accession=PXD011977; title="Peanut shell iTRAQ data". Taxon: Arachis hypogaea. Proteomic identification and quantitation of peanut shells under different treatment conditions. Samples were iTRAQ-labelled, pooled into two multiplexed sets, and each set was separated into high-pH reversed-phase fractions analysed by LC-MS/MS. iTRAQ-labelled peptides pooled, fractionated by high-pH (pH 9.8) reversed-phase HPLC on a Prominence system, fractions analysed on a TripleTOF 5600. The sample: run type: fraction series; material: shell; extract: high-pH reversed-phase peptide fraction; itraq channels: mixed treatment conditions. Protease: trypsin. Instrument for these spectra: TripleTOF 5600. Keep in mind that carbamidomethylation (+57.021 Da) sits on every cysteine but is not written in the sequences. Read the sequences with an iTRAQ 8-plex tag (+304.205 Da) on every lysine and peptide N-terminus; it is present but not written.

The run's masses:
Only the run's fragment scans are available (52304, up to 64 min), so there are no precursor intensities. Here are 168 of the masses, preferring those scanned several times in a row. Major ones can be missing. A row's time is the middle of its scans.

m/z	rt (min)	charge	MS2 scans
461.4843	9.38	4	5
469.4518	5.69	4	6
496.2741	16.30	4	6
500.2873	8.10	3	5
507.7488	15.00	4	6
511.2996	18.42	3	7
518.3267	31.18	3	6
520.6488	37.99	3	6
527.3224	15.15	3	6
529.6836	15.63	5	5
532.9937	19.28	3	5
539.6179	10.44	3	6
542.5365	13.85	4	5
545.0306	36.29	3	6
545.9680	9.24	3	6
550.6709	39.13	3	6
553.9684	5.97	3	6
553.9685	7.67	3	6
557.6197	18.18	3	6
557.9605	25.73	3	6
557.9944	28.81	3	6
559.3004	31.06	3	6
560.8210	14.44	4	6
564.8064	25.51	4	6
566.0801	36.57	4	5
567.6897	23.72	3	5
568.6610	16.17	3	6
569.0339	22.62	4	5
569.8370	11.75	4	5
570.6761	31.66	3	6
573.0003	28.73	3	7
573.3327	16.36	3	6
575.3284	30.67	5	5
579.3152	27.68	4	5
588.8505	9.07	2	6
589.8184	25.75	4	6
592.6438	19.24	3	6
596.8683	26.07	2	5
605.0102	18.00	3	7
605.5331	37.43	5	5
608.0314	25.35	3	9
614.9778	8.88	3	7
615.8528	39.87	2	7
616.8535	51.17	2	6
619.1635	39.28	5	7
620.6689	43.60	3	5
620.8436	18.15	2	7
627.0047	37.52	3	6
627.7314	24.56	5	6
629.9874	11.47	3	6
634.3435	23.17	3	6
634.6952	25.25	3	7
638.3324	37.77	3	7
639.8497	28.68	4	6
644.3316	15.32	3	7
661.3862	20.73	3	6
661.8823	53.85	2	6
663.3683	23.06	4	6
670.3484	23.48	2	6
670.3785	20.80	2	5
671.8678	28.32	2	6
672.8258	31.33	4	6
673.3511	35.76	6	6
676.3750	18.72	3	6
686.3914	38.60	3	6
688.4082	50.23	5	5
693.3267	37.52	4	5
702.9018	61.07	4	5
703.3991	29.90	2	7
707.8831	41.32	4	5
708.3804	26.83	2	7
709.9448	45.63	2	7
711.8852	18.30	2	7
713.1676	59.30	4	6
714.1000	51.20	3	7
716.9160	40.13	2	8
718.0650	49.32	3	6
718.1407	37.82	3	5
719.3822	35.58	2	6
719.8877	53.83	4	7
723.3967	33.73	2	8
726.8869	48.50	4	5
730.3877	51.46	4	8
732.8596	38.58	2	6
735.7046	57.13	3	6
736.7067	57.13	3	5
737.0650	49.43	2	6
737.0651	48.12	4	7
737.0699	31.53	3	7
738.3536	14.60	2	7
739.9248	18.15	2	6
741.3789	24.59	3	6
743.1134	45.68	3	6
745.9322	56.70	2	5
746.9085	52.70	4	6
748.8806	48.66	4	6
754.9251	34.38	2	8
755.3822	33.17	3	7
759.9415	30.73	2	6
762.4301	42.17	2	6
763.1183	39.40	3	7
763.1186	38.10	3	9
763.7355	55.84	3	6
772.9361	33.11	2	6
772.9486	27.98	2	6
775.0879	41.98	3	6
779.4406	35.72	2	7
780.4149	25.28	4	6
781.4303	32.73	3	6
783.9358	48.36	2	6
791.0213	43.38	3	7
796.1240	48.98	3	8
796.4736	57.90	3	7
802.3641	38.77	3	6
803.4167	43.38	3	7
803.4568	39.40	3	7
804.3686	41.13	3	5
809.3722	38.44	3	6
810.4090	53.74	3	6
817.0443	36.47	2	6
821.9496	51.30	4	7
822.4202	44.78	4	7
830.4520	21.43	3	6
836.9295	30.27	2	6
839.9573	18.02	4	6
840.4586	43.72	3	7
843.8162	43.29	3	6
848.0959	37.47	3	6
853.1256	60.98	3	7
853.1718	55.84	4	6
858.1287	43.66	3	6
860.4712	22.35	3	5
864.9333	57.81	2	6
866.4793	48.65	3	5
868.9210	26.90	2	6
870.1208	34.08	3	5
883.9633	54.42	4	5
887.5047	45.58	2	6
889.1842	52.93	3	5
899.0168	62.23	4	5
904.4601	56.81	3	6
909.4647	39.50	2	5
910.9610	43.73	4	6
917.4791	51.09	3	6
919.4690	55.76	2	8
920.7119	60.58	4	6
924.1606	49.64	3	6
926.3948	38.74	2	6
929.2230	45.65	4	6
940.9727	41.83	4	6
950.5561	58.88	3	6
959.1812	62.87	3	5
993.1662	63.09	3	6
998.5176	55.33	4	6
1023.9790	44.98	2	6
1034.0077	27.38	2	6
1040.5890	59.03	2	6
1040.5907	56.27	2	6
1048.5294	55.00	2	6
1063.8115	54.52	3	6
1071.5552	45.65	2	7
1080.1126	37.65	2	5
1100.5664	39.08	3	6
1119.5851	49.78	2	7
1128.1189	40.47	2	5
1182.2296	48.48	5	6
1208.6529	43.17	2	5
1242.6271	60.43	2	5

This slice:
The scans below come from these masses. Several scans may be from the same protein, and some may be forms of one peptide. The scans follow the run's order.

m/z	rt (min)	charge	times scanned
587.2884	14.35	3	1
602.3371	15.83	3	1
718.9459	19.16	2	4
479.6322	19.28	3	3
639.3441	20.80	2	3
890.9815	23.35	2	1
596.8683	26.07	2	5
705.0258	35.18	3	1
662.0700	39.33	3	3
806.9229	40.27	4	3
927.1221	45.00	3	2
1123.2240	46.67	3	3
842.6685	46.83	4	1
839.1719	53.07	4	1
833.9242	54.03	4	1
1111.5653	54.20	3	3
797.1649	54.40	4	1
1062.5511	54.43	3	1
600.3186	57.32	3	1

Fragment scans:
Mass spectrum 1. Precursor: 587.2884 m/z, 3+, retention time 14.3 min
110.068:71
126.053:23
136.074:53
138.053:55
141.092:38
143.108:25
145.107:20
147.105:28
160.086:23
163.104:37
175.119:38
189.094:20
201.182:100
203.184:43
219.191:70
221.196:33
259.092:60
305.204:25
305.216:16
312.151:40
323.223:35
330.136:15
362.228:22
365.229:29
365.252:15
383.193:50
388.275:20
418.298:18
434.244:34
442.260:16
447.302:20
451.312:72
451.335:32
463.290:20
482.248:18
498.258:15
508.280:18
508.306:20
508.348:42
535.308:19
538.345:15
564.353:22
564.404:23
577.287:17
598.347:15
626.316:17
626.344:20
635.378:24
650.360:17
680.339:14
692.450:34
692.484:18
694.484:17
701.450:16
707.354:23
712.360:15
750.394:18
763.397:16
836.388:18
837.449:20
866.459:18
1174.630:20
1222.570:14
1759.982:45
First choice: ETN(+0.98)GESSDALYIR, probability 0.80
From: RNA helicase (Ahy_B10g105285, A0A444X7M2), if the peptide is right
Ions assigned:
136.074 → Imm-Y
175.119 → y1
434.244 → y3-NH3
535.308 → b2
564.353 → y4
635.378 → y5
707.354 → b4
836.388 → b5
837.449 → y7

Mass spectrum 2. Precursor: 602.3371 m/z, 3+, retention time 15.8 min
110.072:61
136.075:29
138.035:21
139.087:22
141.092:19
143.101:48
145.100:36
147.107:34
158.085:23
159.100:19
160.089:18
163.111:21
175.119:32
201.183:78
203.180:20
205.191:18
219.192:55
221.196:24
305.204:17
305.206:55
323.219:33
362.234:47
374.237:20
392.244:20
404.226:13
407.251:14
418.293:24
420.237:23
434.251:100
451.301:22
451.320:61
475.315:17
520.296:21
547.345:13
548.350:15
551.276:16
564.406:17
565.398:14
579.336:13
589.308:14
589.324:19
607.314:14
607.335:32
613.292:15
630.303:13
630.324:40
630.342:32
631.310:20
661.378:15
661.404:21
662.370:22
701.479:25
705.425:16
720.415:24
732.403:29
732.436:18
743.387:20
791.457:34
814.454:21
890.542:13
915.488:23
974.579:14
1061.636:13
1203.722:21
First choice: SQSIAVTALPEGTAR, probability 0.99
From: RNA helicase (Ahy_B10g105285, A0A444X7M2)
Ions assigned:
175.119 → y1
392.244 → b1
404.226 → y4
520.296 → b2
579.336 → a3
589.324 → b3-H2O
607.335 → b3
613.292 → y6-NH3
630.324 → y6
720.415 → b4
791.457 → b5
814.454 → y8
915.488 → y9

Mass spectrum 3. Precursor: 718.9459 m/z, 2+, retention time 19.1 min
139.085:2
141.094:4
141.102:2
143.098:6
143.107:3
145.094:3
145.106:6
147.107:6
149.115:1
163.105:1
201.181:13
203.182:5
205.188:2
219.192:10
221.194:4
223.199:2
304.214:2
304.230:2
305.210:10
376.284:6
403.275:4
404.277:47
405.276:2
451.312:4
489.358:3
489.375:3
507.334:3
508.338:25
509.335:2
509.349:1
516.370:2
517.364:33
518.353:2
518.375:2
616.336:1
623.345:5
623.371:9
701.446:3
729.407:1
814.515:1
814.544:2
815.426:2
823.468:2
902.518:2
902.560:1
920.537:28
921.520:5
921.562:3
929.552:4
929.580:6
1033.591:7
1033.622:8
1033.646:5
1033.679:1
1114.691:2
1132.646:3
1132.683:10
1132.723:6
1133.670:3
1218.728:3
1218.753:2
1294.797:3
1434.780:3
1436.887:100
First choice: VLPSLN(+0.98)GK, probability 0.99
From: Glyceraldehyde-3-phosphate dehydrogenase (Ahy_B08g088981, A0A444XWG6)
Ions assigned:
305.210 → cleaved tag
376.284 → a1
404.277 → b1
451.312 → y1
489.375 → a2
508.338 → y2
517.364 → b2
623.371 → y3
701.446 → b4
814.544 → b5
823.468 → y5
902.518 → y6-H2O
920.537 → y6
929.552 → b6
1033.622 → y7
1436.887 → prec

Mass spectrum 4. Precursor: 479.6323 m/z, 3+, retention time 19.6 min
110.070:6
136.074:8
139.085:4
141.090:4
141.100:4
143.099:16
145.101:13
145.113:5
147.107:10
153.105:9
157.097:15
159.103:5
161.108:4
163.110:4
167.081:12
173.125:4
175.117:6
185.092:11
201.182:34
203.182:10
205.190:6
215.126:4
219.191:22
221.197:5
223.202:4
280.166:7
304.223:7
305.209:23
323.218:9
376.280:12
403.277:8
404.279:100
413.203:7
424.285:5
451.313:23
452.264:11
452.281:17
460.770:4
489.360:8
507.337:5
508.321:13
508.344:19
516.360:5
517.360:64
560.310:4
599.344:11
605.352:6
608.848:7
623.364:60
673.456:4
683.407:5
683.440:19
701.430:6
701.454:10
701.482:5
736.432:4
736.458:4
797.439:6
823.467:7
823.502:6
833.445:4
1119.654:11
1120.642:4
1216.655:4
Same neutral mass as scan 3, at another charge and at about the same time. The peaks in common include scan 3's b1, b2, b4, y1, y2, y3 and y5.
First choice: VLPSLN(+0.98)GK, probability 0.99
From: Glyceraldehyde-3-phosphate dehydrogenase (Ahy_B08g088981, A0A444XWG6)
Ions assigned:
157.097 → internal PS-CO
167.081 → internal PS-H2O
185.092 → internal PS
305.209 → cleaved tag
376.280 → a1
404.279 → b1
413.203 → internal PSLN(+0.98)
451.313 → y1
452.264 → y6-NH3^2
460.770 → y6^2
489.360 → a2
508.344 → y2
517.360 → b2
605.352 → y3-H2O
623.364 → y3
673.456 → a4
683.440 → b4-H2O
701.454 → b4
736.458 → y4
823.467 → y5

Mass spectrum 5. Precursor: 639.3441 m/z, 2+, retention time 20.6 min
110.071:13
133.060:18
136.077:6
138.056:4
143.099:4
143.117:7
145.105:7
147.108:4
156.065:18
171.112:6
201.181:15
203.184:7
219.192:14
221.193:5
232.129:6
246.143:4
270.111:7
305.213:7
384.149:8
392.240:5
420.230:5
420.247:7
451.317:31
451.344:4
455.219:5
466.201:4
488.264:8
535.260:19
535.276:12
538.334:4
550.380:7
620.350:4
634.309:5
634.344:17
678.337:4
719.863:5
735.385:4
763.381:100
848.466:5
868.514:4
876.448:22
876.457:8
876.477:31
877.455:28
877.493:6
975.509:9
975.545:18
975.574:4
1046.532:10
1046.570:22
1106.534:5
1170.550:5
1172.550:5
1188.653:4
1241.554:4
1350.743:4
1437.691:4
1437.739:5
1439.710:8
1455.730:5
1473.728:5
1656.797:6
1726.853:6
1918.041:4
First choice: DDVELVAVN, probability 0.99
From: Glyceraldehyde-3-phosphate dehydrogenase (Ahy_B08g088981, A0A444XWG6)
Ions assigned:
133.060 → y1
232.129 → y2
305.213 → cleaved tag
392.240 → a1
420.247 → b1
535.260 → b2
634.344 → b3
735.385 → a4
763.381 → b4
848.466 → a5
876.457 → b5
975.545 → b6
1046.570 → b7

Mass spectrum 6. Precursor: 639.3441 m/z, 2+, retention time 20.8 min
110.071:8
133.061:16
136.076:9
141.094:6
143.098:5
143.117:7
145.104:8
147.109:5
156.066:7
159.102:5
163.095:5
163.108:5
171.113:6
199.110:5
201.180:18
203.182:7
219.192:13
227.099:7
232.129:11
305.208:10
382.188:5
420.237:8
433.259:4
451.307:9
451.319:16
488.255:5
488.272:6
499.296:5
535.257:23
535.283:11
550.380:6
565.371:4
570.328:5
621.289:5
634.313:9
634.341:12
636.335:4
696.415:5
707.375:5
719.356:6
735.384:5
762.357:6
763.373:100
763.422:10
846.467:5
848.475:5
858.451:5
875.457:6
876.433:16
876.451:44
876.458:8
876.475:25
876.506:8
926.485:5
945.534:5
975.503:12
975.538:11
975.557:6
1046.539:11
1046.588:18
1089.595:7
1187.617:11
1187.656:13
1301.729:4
The same precursor as scan 5 and at about the same time. The peaks in common include that scan's b2, b3, b4, b5, b6, b7, y1 and y2.
First choice: DDVELVAVN, probability 0.99
From: Glyceraldehyde-3-phosphate dehydrogenase (Ahy_B08g088981, A0A444XWG6)
Ions assigned:
133.061 → y1
232.129 → y2
420.237 → b1
535.257 → b2
634.341 → b3
735.384 → a4
763.373 → b4
858.451 → y8
876.458 → b5
975.538 → b6
1046.588 → b7

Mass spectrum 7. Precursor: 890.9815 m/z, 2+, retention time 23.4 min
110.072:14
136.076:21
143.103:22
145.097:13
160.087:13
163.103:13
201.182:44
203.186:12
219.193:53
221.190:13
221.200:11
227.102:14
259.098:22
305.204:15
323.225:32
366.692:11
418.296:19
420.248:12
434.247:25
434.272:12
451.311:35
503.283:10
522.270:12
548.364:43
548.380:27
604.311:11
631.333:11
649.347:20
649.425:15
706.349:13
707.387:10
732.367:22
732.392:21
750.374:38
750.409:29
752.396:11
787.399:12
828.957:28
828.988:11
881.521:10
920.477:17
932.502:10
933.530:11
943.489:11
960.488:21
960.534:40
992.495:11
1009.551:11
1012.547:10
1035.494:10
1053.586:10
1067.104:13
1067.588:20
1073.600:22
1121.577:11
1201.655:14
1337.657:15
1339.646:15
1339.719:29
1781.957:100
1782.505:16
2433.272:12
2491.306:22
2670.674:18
First choice: not identified

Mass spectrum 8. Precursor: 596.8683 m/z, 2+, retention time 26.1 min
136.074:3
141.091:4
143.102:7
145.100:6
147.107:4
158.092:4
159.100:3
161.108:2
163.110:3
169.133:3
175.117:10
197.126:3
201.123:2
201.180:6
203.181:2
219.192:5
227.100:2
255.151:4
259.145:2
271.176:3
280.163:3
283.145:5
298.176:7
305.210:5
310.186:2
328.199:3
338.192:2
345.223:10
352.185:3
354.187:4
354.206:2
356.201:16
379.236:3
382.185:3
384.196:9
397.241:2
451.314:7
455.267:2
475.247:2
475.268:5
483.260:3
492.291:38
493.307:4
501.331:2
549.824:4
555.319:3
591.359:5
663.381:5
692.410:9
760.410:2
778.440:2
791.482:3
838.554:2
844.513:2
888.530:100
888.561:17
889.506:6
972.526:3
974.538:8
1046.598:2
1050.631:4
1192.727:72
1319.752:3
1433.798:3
First choice: PVTVFGIR, probability 0.99
From: Glyceraldehyde-3-phosphate dehydrogenase (Ahy_B08g088981, A0A444XWG6)
Ions assigned:
158.092 → y1-NH3
175.117 → y1
271.176 → y2-NH3
305.210 → cleaved tag
328.199 → y3-NH3
338.192 → y6-NH3^2
345.223 → y3
475.268 → y4-NH3
492.291 → y4
501.331 → b2
591.359 → y5
692.410 → y6
791.482 → y7
1192.727 → prec

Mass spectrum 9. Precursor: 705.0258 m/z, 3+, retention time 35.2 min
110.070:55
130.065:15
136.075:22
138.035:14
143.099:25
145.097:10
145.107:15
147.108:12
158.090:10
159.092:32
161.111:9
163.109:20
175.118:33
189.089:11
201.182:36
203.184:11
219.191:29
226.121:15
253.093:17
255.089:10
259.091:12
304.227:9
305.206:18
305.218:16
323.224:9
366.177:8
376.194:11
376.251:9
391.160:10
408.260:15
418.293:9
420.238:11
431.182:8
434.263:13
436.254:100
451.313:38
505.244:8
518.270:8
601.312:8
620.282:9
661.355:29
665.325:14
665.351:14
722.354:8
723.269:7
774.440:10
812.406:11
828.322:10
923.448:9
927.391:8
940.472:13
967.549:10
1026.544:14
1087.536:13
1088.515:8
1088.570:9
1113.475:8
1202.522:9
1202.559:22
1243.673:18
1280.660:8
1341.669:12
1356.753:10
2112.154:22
First choice: MPQLHDFQFFNTQR, probability 0.99
From: ISWI chromatin-remodeling complex ATPase (Ahy_A07g030967, A0A445C2G8)
Ions assigned:
110.070 → Imm-H
158.090 → y1-NH3
175.118 → y1
366.177 → internal LHD
391.160 → internal DFQ
408.260 → a1
436.254 → b1
518.270 → y4
661.355 → b3
665.325 → y5
774.440 → b4
812.406 → y6
923.448 → y7-NH3
940.472 → y7
1026.544 → b6
1087.536 → y8
1202.559 → y9

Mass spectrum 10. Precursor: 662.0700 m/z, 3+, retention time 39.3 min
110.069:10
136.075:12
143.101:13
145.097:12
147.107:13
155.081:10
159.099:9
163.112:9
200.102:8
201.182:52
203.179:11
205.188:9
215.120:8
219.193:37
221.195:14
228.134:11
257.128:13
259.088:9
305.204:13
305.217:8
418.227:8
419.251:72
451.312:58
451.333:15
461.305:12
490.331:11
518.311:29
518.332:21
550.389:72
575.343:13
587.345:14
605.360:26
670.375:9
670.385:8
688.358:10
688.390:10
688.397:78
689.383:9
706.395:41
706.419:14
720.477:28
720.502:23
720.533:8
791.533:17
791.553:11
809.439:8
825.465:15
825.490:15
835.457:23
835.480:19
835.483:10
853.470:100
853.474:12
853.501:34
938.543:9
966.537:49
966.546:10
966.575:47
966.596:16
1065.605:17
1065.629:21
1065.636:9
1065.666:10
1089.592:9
First choice: NVSTFLVQAGIVK, probability 0.99
From: SUI1 domain-containing protein (Ahy_A08g039638, A0A445BWW3)
Ions assigned:
257.128 → internal QAG
419.251 → b1
451.312 → y1
490.331 → a2
518.332 → b2
550.389 → y2
587.345 → b3-H2O
605.360 → b3
688.390 → b4-H2O
689.383 → b4-NH3
706.395 → b4
720.502 → y4
791.533 → y5
835.457 → b5-H2O
853.474 → b5
966.546 → b6
1065.629 → b7

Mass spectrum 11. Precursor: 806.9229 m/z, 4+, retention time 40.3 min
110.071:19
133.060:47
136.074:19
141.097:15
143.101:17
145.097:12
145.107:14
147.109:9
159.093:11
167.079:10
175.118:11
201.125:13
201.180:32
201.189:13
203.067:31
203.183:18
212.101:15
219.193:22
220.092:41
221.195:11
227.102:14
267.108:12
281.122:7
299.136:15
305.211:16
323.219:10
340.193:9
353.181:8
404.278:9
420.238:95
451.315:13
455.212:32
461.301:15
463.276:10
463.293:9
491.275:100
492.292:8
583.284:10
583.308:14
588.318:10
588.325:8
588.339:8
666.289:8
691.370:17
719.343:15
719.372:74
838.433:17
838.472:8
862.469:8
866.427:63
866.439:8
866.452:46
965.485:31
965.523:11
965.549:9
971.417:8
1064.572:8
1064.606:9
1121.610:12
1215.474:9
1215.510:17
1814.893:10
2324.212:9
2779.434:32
First choice: DAPMFVVGVNEHEYKPELDIISN, probability 0.99
From: Glyceraldehyde-3-phosphate dehydrogenase (Ahy_B08g088981, A0A444XWG6)
Ions assigned:
110.071 → Imm-H
133.060 → y1
136.074 → Imm-Y
203.067 → y2-NH3
220.092 → y2
227.102 → internal PE
267.108 → internal EH
305.211 → cleaved tag
420.238 → b1
455.212 → internal PELD
463.276 → a2
491.275 → b2
588.325 → b3
691.370 → a4
719.372 → b4
862.469 → internal HEYK
866.439 → b5
965.523 → b6
1064.572 → b7
1121.610 → b8
2779.434 → b19

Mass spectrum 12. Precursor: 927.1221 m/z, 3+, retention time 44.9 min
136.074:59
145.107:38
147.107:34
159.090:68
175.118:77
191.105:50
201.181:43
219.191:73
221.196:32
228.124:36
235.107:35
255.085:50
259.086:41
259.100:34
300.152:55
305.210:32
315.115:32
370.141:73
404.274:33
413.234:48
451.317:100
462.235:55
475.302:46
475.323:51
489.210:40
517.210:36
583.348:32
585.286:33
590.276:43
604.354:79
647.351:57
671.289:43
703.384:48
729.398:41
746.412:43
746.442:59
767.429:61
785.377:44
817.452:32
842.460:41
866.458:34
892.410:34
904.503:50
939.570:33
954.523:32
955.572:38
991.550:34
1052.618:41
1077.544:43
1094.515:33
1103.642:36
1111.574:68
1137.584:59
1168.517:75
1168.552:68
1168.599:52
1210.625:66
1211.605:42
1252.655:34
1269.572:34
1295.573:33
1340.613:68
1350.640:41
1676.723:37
First choice: GIEYGGDGDLSASDFSSLLQASER as its M+1 isotope, probability 0.85
From: RNA helicase (Ahy_B10g105285, A0A444X7M2)
Ions assigned:
136.074 → Imm-Y
175.118 → y1
462.235 → y4
475.323 → b2
604.354 → b3
703.384 → y6
767.429 → b4
1137.584 → y10
1168.552 → b9
1350.640 → b11-H2O

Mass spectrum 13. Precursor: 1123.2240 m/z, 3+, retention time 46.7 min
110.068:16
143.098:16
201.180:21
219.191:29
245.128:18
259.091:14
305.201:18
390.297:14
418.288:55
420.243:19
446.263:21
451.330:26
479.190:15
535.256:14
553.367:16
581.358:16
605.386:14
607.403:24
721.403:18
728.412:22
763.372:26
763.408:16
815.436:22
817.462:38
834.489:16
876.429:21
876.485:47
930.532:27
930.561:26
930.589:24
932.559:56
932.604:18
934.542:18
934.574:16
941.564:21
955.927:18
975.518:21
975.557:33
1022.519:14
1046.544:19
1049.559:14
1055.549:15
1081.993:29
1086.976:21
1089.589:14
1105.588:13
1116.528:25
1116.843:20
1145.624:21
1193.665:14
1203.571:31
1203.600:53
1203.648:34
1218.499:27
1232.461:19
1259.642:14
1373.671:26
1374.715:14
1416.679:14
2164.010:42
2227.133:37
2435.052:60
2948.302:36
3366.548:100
Compared with scan 5, this peptide measures about 2089.98 Da heavier. The peaks in common include that scan's b1, b2 and b4.
First choice: DDVELVAVNDPFITTDYM(+15.99)TYM(+15.99)FK, probability 0.90
From: Glyceraldehyde-3-phosphate dehydrogenase (Ahy_B08g088981, A0A444XWG6)
Ions assigned:
420.243 → b1
535.256 → b2
581.358 → y2-NH3
763.372 → b4
975.518 → b6
1046.544 → b7
1145.624 → b8
1259.642 → b9
1374.715 → b10

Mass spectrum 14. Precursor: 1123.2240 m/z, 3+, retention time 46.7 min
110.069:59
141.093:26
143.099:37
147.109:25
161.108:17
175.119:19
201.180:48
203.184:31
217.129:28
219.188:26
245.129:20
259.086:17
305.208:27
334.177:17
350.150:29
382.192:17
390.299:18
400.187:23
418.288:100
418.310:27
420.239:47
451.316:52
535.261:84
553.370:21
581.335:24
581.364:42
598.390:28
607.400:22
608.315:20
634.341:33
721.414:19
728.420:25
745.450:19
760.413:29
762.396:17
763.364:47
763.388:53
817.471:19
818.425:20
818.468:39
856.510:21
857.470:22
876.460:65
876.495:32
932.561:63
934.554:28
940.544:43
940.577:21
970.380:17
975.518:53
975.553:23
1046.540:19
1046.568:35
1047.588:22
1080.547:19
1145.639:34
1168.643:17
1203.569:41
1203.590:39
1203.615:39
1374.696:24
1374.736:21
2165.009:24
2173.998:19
Same precursor as scan 13 and at about the same time. The peaks in common include scan 13's b1, b2, b4, b6, b7, b8 and b10.
First choice: DDVELVAVNDPFITTDYM(+15.99)TYM(+15.99)FK, probability 0.99
From: Glyceraldehyde-3-phosphate dehydrogenase (Ahy_B08g088981, A0A444XWG6)
Ions assigned:
420.239 → b1
451.316 → y1
535.261 → b2
581.364 → y2-NH3
598.390 → y2
634.341 → b3
763.388 → b4
876.460 → b5
975.518 → b6
1046.568 → b7
1145.639 → b8
1374.696 → b10

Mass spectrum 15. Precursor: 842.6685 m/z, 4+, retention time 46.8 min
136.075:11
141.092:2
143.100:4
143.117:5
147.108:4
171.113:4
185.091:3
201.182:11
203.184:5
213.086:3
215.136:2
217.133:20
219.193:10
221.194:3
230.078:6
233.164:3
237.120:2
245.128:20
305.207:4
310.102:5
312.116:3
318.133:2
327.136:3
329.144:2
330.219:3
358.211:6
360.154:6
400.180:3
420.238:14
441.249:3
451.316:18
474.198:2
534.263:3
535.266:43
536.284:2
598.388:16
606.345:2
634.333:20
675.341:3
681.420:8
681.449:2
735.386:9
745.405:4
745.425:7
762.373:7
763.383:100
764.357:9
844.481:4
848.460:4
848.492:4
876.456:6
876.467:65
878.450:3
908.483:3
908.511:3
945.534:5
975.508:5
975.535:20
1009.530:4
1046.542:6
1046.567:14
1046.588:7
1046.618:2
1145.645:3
The same neutral mass as scan 13, at another charge and at about the same time. Recurring here: that scan's b1, b2, b4, b6, b7 and b8.
First choice: DDVELVAVNDPFITTDYM(+15.99)TYM(+15.99)FK, probability 0.99
From: Glyceraldehyde-3-phosphate dehydrogenase (Ahy_B08g088981, A0A444XWG6)
Ions assigned:
136.075 → Imm-Y
143.117 → internal VA-CO
171.113 → internal VA
185.091 → internal DP-CO
213.086 → internal DP
217.133 → internal PF-CO
230.078 → internal ND
245.128 → internal PF
329.144 → internal VND
358.211 → internal PFI
360.154 → internal DPF
400.180 → internal AVND
420.238 → b1
451.316 → y1
474.198 → internal NDPF
535.266 → b2
598.388 → y2
606.345 → a3
634.333 → b3
681.420 → y3-CH4SO
735.386 → a4
745.425 → y3
763.383 → b4
844.481 → y4-CH4SO
876.467 → b5
908.483 → y4
945.534 → y5-CH4SO
975.535 → b6
1009.530 → y5
1046.567 → b7
1145.645 → b8

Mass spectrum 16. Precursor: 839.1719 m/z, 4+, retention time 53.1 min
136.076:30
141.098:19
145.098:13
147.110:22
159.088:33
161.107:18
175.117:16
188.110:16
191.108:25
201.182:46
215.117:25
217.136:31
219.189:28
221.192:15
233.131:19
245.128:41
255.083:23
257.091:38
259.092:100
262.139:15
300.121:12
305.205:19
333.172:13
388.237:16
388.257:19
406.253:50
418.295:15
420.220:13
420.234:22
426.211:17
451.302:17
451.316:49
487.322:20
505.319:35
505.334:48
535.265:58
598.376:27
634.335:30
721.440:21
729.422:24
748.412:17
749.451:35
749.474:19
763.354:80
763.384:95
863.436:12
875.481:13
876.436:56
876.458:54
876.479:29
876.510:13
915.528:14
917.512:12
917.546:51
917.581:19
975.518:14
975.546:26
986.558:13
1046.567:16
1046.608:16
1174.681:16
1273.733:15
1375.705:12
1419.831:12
Against scan 5, this peptide measures about 2075.98 Da heavier. Recurring here: that scan's b2, b3, b4, b5 and b7.
First choice: DDVELVAVNDPFISTDYM(+15.99)TYM(+15.99)FK, probability 0.85
From: a variant or close relative of Glyceraldehyde-3-phosphate dehydrogenase (Ahy_B08g088981, A0A444XWG6)
Ions assigned:
136.076 → Imm-Y
420.234 → b1
451.316 → y1
535.265 → b2
598.376 → y2
634.335 → b3
763.384 → b4
876.458 → b5
975.518 → b6
1046.567 → b7

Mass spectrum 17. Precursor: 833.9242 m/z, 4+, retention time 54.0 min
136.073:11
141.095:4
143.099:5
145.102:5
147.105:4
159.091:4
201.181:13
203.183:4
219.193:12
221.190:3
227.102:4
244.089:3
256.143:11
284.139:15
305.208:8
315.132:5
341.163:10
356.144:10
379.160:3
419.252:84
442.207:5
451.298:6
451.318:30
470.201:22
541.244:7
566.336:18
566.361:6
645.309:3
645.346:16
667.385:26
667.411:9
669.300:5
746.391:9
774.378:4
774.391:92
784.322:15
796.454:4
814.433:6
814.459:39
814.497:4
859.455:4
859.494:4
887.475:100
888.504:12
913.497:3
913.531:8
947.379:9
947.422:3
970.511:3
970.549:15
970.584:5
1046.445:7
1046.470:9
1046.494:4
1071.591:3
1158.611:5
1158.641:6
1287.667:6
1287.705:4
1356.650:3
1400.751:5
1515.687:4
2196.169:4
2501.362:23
First choice: NPEEIPWGEAGADYVIESTGVFTDK, probability 0.99
From: a variant or close relative of Glyceraldehyde-3-phosphate dehydrogenase (Ahy_B08g088981, A0A444XWG6)
Ions assigned:
136.073 → Imm-Y
159.091 → Imm-W
227.102 → internal PE
244.089 → internal GAD
256.143 → internal PW-CO
284.139 → internal PW
356.144 → internal PEE
419.252 → b1
451.318 → y1
470.201 → internal PWGE
566.336 → y2
645.346 → b3
667.385 → y3
746.391 → a4
774.391 → b4
796.454 → y4-H2O
814.459 → y4
887.475 → b5
913.531 → y5
970.549 → y6
1071.591 → y7
1158.641 → y8
1287.667 → y9
1356.650 → b9
1400.751 → y10

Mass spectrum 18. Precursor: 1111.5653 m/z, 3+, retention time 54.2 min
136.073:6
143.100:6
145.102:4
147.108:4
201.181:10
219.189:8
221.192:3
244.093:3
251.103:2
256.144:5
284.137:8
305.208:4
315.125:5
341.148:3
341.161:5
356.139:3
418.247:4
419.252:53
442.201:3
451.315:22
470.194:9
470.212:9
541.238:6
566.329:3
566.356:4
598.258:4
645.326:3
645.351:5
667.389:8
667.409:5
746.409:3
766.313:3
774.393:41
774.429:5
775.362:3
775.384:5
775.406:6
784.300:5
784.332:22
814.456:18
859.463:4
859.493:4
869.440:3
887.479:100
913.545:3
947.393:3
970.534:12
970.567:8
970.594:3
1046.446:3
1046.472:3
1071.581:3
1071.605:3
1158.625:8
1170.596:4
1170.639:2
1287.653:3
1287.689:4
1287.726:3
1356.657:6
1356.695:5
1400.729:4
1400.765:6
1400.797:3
The same neutral mass as scan 17, at another charge and at about the same time. Shared peaks include scan 17's y3, y4, y5, y6, y7, y8, y9 and y10.
First choice: NPEEIPWGEAGADYVIESTGVFTDK, probability 0.99
From: a variant or close relative of Glyceraldehyde-3-phosphate dehydrogenase (Ahy_B08g088981, A0A444XWG6)
Ions assigned:
136.073 → Imm-Y
244.093 → internal GAD
256.144 → internal PW-CO
284.137 → internal PW
341.161 → internal PWG
419.252 → b1
451.315 → y1
541.238 → internal PWGEA
566.356 → y2
598.258 → internal PWGEAG
645.351 → b3
667.389 → y3
774.393 → b4
814.456 → y4
887.479 → b5
913.545 → y5
970.567 → y6
1071.605 → y7
1158.625 → y8
1170.596 → b7
1287.689 → y9
1356.657 → b9
1400.765 → y10

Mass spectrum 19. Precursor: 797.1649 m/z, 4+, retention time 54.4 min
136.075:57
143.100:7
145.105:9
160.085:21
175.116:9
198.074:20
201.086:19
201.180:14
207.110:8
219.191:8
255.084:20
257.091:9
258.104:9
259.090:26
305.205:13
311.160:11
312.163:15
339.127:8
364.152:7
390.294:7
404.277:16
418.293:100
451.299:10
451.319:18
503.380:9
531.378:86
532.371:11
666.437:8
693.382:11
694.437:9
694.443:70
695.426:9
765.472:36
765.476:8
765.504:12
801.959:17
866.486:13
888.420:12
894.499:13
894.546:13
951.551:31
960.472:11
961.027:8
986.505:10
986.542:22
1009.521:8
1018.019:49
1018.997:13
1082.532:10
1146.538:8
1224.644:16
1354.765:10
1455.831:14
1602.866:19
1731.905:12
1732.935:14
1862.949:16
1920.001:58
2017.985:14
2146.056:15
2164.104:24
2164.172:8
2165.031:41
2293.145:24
First choice: LIYAEGAEN(+0.98)GMEFTIVRPFNWIGPR, probability 0.95
From: UDP-glucuronate decarboxylase (Ahy_A03g016988, A0A445E4X9)
Ions assigned:
136.075 → Imm-Y
175.116 → y1
201.086 → internal AE
312.163 → y3-NH3
364.152 → internal YAE
390.294 → a1
418.293 → b1
503.380 → a2
531.378 → b2
666.437 → a3
694.443 → b3
765.476 → b4
801.959 → y13^2
866.486 → y14^2
951.551 → b6
986.505 → y8
1009.521 → y17-NH3^2
1018.019 → y17^2
1082.532 → y18^2
1224.644 → y10-NH3
1354.765 → y11
1455.831 → y12
1602.866 → y13
1731.905 → y14
1862.949 → y15
1920.001 → y16
2017.985 → y17-NH3
2146.056 → y18-H2O
2164.104 → y18

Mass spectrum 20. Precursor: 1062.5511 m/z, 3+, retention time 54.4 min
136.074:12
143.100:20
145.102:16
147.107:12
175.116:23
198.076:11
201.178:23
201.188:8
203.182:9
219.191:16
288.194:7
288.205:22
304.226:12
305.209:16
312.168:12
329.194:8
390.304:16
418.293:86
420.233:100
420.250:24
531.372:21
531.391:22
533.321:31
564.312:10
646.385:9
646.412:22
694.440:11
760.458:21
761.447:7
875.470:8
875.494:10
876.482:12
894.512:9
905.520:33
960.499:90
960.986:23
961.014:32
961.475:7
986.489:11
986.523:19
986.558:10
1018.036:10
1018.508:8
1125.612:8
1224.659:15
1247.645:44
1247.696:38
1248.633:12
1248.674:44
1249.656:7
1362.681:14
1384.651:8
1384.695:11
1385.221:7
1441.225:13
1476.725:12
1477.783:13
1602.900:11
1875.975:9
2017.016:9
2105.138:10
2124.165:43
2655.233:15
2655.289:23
The same neutral mass as scan 19, at another charge and at about the same time. Shared peaks include that scan's b1, b2, b3, y1, y8 and y13.
First choice: LIYAEGAEN(+0.98)GMEFTIVRPFNWIGPR, probability 0.80; or LIYAEGAENGMEFTIVRPFNWIGPR as its M+1 isotope, probability 0.05
Deamidation and a 13C precursor both add about 1 Da.
From: UDP-glucuronate decarboxylase (Ahy_A03g016988, A0A445E4X9)
Ions assigned (best match):
136.074 → Imm-Y
175.116 → y1
312.168 → y3-NH3
329.194 → y3
390.304 → a1
418.293 → b1
531.372 → b2
694.440 → b3
894.512 → b5
960.499 → y16^2
986.523 → y8
1125.612 → y9-NH3
1224.659 → y10-NH3
1248.633 → b9-H2O
1384.695 → y24^2
1602.900 → y13
2017.016 → y17-H2O
2655.289 → y23

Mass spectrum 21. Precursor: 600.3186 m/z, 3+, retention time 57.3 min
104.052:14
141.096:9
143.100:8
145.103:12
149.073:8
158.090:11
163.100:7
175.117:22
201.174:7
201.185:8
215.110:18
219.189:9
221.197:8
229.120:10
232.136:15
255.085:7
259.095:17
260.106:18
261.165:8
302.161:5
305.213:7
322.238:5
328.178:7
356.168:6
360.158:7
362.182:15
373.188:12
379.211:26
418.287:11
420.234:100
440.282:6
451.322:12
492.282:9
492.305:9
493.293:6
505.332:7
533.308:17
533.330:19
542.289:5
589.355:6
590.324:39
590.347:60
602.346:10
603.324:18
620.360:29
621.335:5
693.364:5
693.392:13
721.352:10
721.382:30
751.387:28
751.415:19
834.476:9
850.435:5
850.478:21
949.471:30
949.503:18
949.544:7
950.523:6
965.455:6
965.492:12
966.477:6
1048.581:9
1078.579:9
First choice: DLGMLDVMQIFGR, probability 0.99
From: RNA helicase (Ahy_B10g105285, A0A444X7M2)
Ions assigned:
104.052 → Imm-M
158.090 → y1-NH3
175.117 → y1
215.110 → y2-NH3
229.120 → internal LD
260.106 → internal MQ
302.161 → y5-NH3^2
305.213 → cleaved tag
360.158 → internal MLD
362.182 → y3-NH3
379.211 → y3
420.234 → b1
492.305 → y4
505.332 → a2
533.330 → b2
590.347 → b3
603.324 → y5-NH3
620.360 → y5
693.392 → a4
721.382 → b4
751.387 → y6
834.476 → b5
850.478 → y7
949.503 → b6
965.492 → y8
1048.581 → b7
1078.579 → y9

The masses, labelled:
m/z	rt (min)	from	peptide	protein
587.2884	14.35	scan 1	ETN(+0.98)GESSDALYIR (uncertain)	RNA helicase (A0A444X7M2), if the peptide is right
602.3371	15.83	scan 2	SQSIAVTALPEGTAR	RNA helicase (A0A444X7M2)
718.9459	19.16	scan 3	VLPSLN(+0.98)GK	Glyceraldehyde-3-phosphate dehydrogenase (A0A444XWG6)
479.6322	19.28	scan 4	VLPSLN(+0.98)GK	Glyceraldehyde-3-phosphate dehydrogenase (A0A444XWG6)
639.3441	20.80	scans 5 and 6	DDVELVAVN	Glyceraldehyde-3-phosphate dehydrogenase (A0A444XWG6)
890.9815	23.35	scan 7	unknown	-
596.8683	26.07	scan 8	PVTVFGIR	Glyceraldehyde-3-phosphate dehydrogenase (A0A444XWG6)
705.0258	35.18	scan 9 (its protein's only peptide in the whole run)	MPQLHDFQFFNTQR	ISWI chromatin-remodeling complex ATPase (A0A445C2G8) (rests on one peptide)
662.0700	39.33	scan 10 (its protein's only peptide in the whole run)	NVSTFLVQAGIVK	SUI1 domain-containing protein (A0A445BWW3) (rests on one peptide)
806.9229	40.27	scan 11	DAPMFVVGVNEHEYKPELDIISN	Glyceraldehyde-3-phosphate dehydrogenase (A0A444XWG6)
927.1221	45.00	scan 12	GIEYGGDGDLSASDFSSLLQASER as its M+1 isotope	RNA helicase (A0A444X7M2)
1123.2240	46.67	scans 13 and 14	DDVELVAVNDPFITTDYM(+15.99)TYM(+15.99)FK	Glyceraldehyde-3-phosphate dehydrogenase (A0A444XWG6)
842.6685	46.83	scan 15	DDVELVAVNDPFITTDYM(+15.99)TYM(+15.99)FK	Glyceraldehyde-3-phosphate dehydrogenase (A0A444XWG6)
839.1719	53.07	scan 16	DDVELVAVNDPFISTDYM(+15.99)TYM(+15.99)FK	a variant or close relative of Glyceraldehyde-3-phosphate dehydrogenase (A0A444XWG6)
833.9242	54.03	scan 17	NPEEIPWGEAGADYVIESTGVFTDK	a variant or close relative of Glyceraldehyde-3-phosphate dehydrogenase (A0A444XWG6)
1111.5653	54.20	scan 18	NPEEIPWGEAGADYVIESTGVFTDK	a variant or close relative of Glyceraldehyde-3-phosphate dehydrogenase (A0A444XWG6)
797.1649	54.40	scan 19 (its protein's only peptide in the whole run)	LIYAEGAEN(+0.98)GMEFTIVRPFNWIGPR	UDP-glucuronate decarboxylase (A0A445E4X9) (rests on one peptide)
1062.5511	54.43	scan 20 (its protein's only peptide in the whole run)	LIYAEGAEN(+0.98)GMEFTIVRPFNWIGPR (uncertain)	UDP-glucuronate decarboxylase (A0A445E4X9) (rests on one peptide)
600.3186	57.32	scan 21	DLGMLDVMQIFGR	RNA helicase (A0A444X7M2)

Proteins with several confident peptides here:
- Scans 2, 12 and 21: 3 peptides of RNA helicase (Ahy_B10g105285, A0A444X7M2). These scans cover residues 343-366, 380-394 and 801-813 of its 2089 residues. Scan 1 may belong here too.
- Scans 3, 4, 5, 6, 8, 11, 13, 14, 15, 16, 17 and 18: 7 peptides of Glyceraldehyde-3-phosphate dehydrogenase (Ahy_B08g088981, A0A444XWG6) or of its close relatives.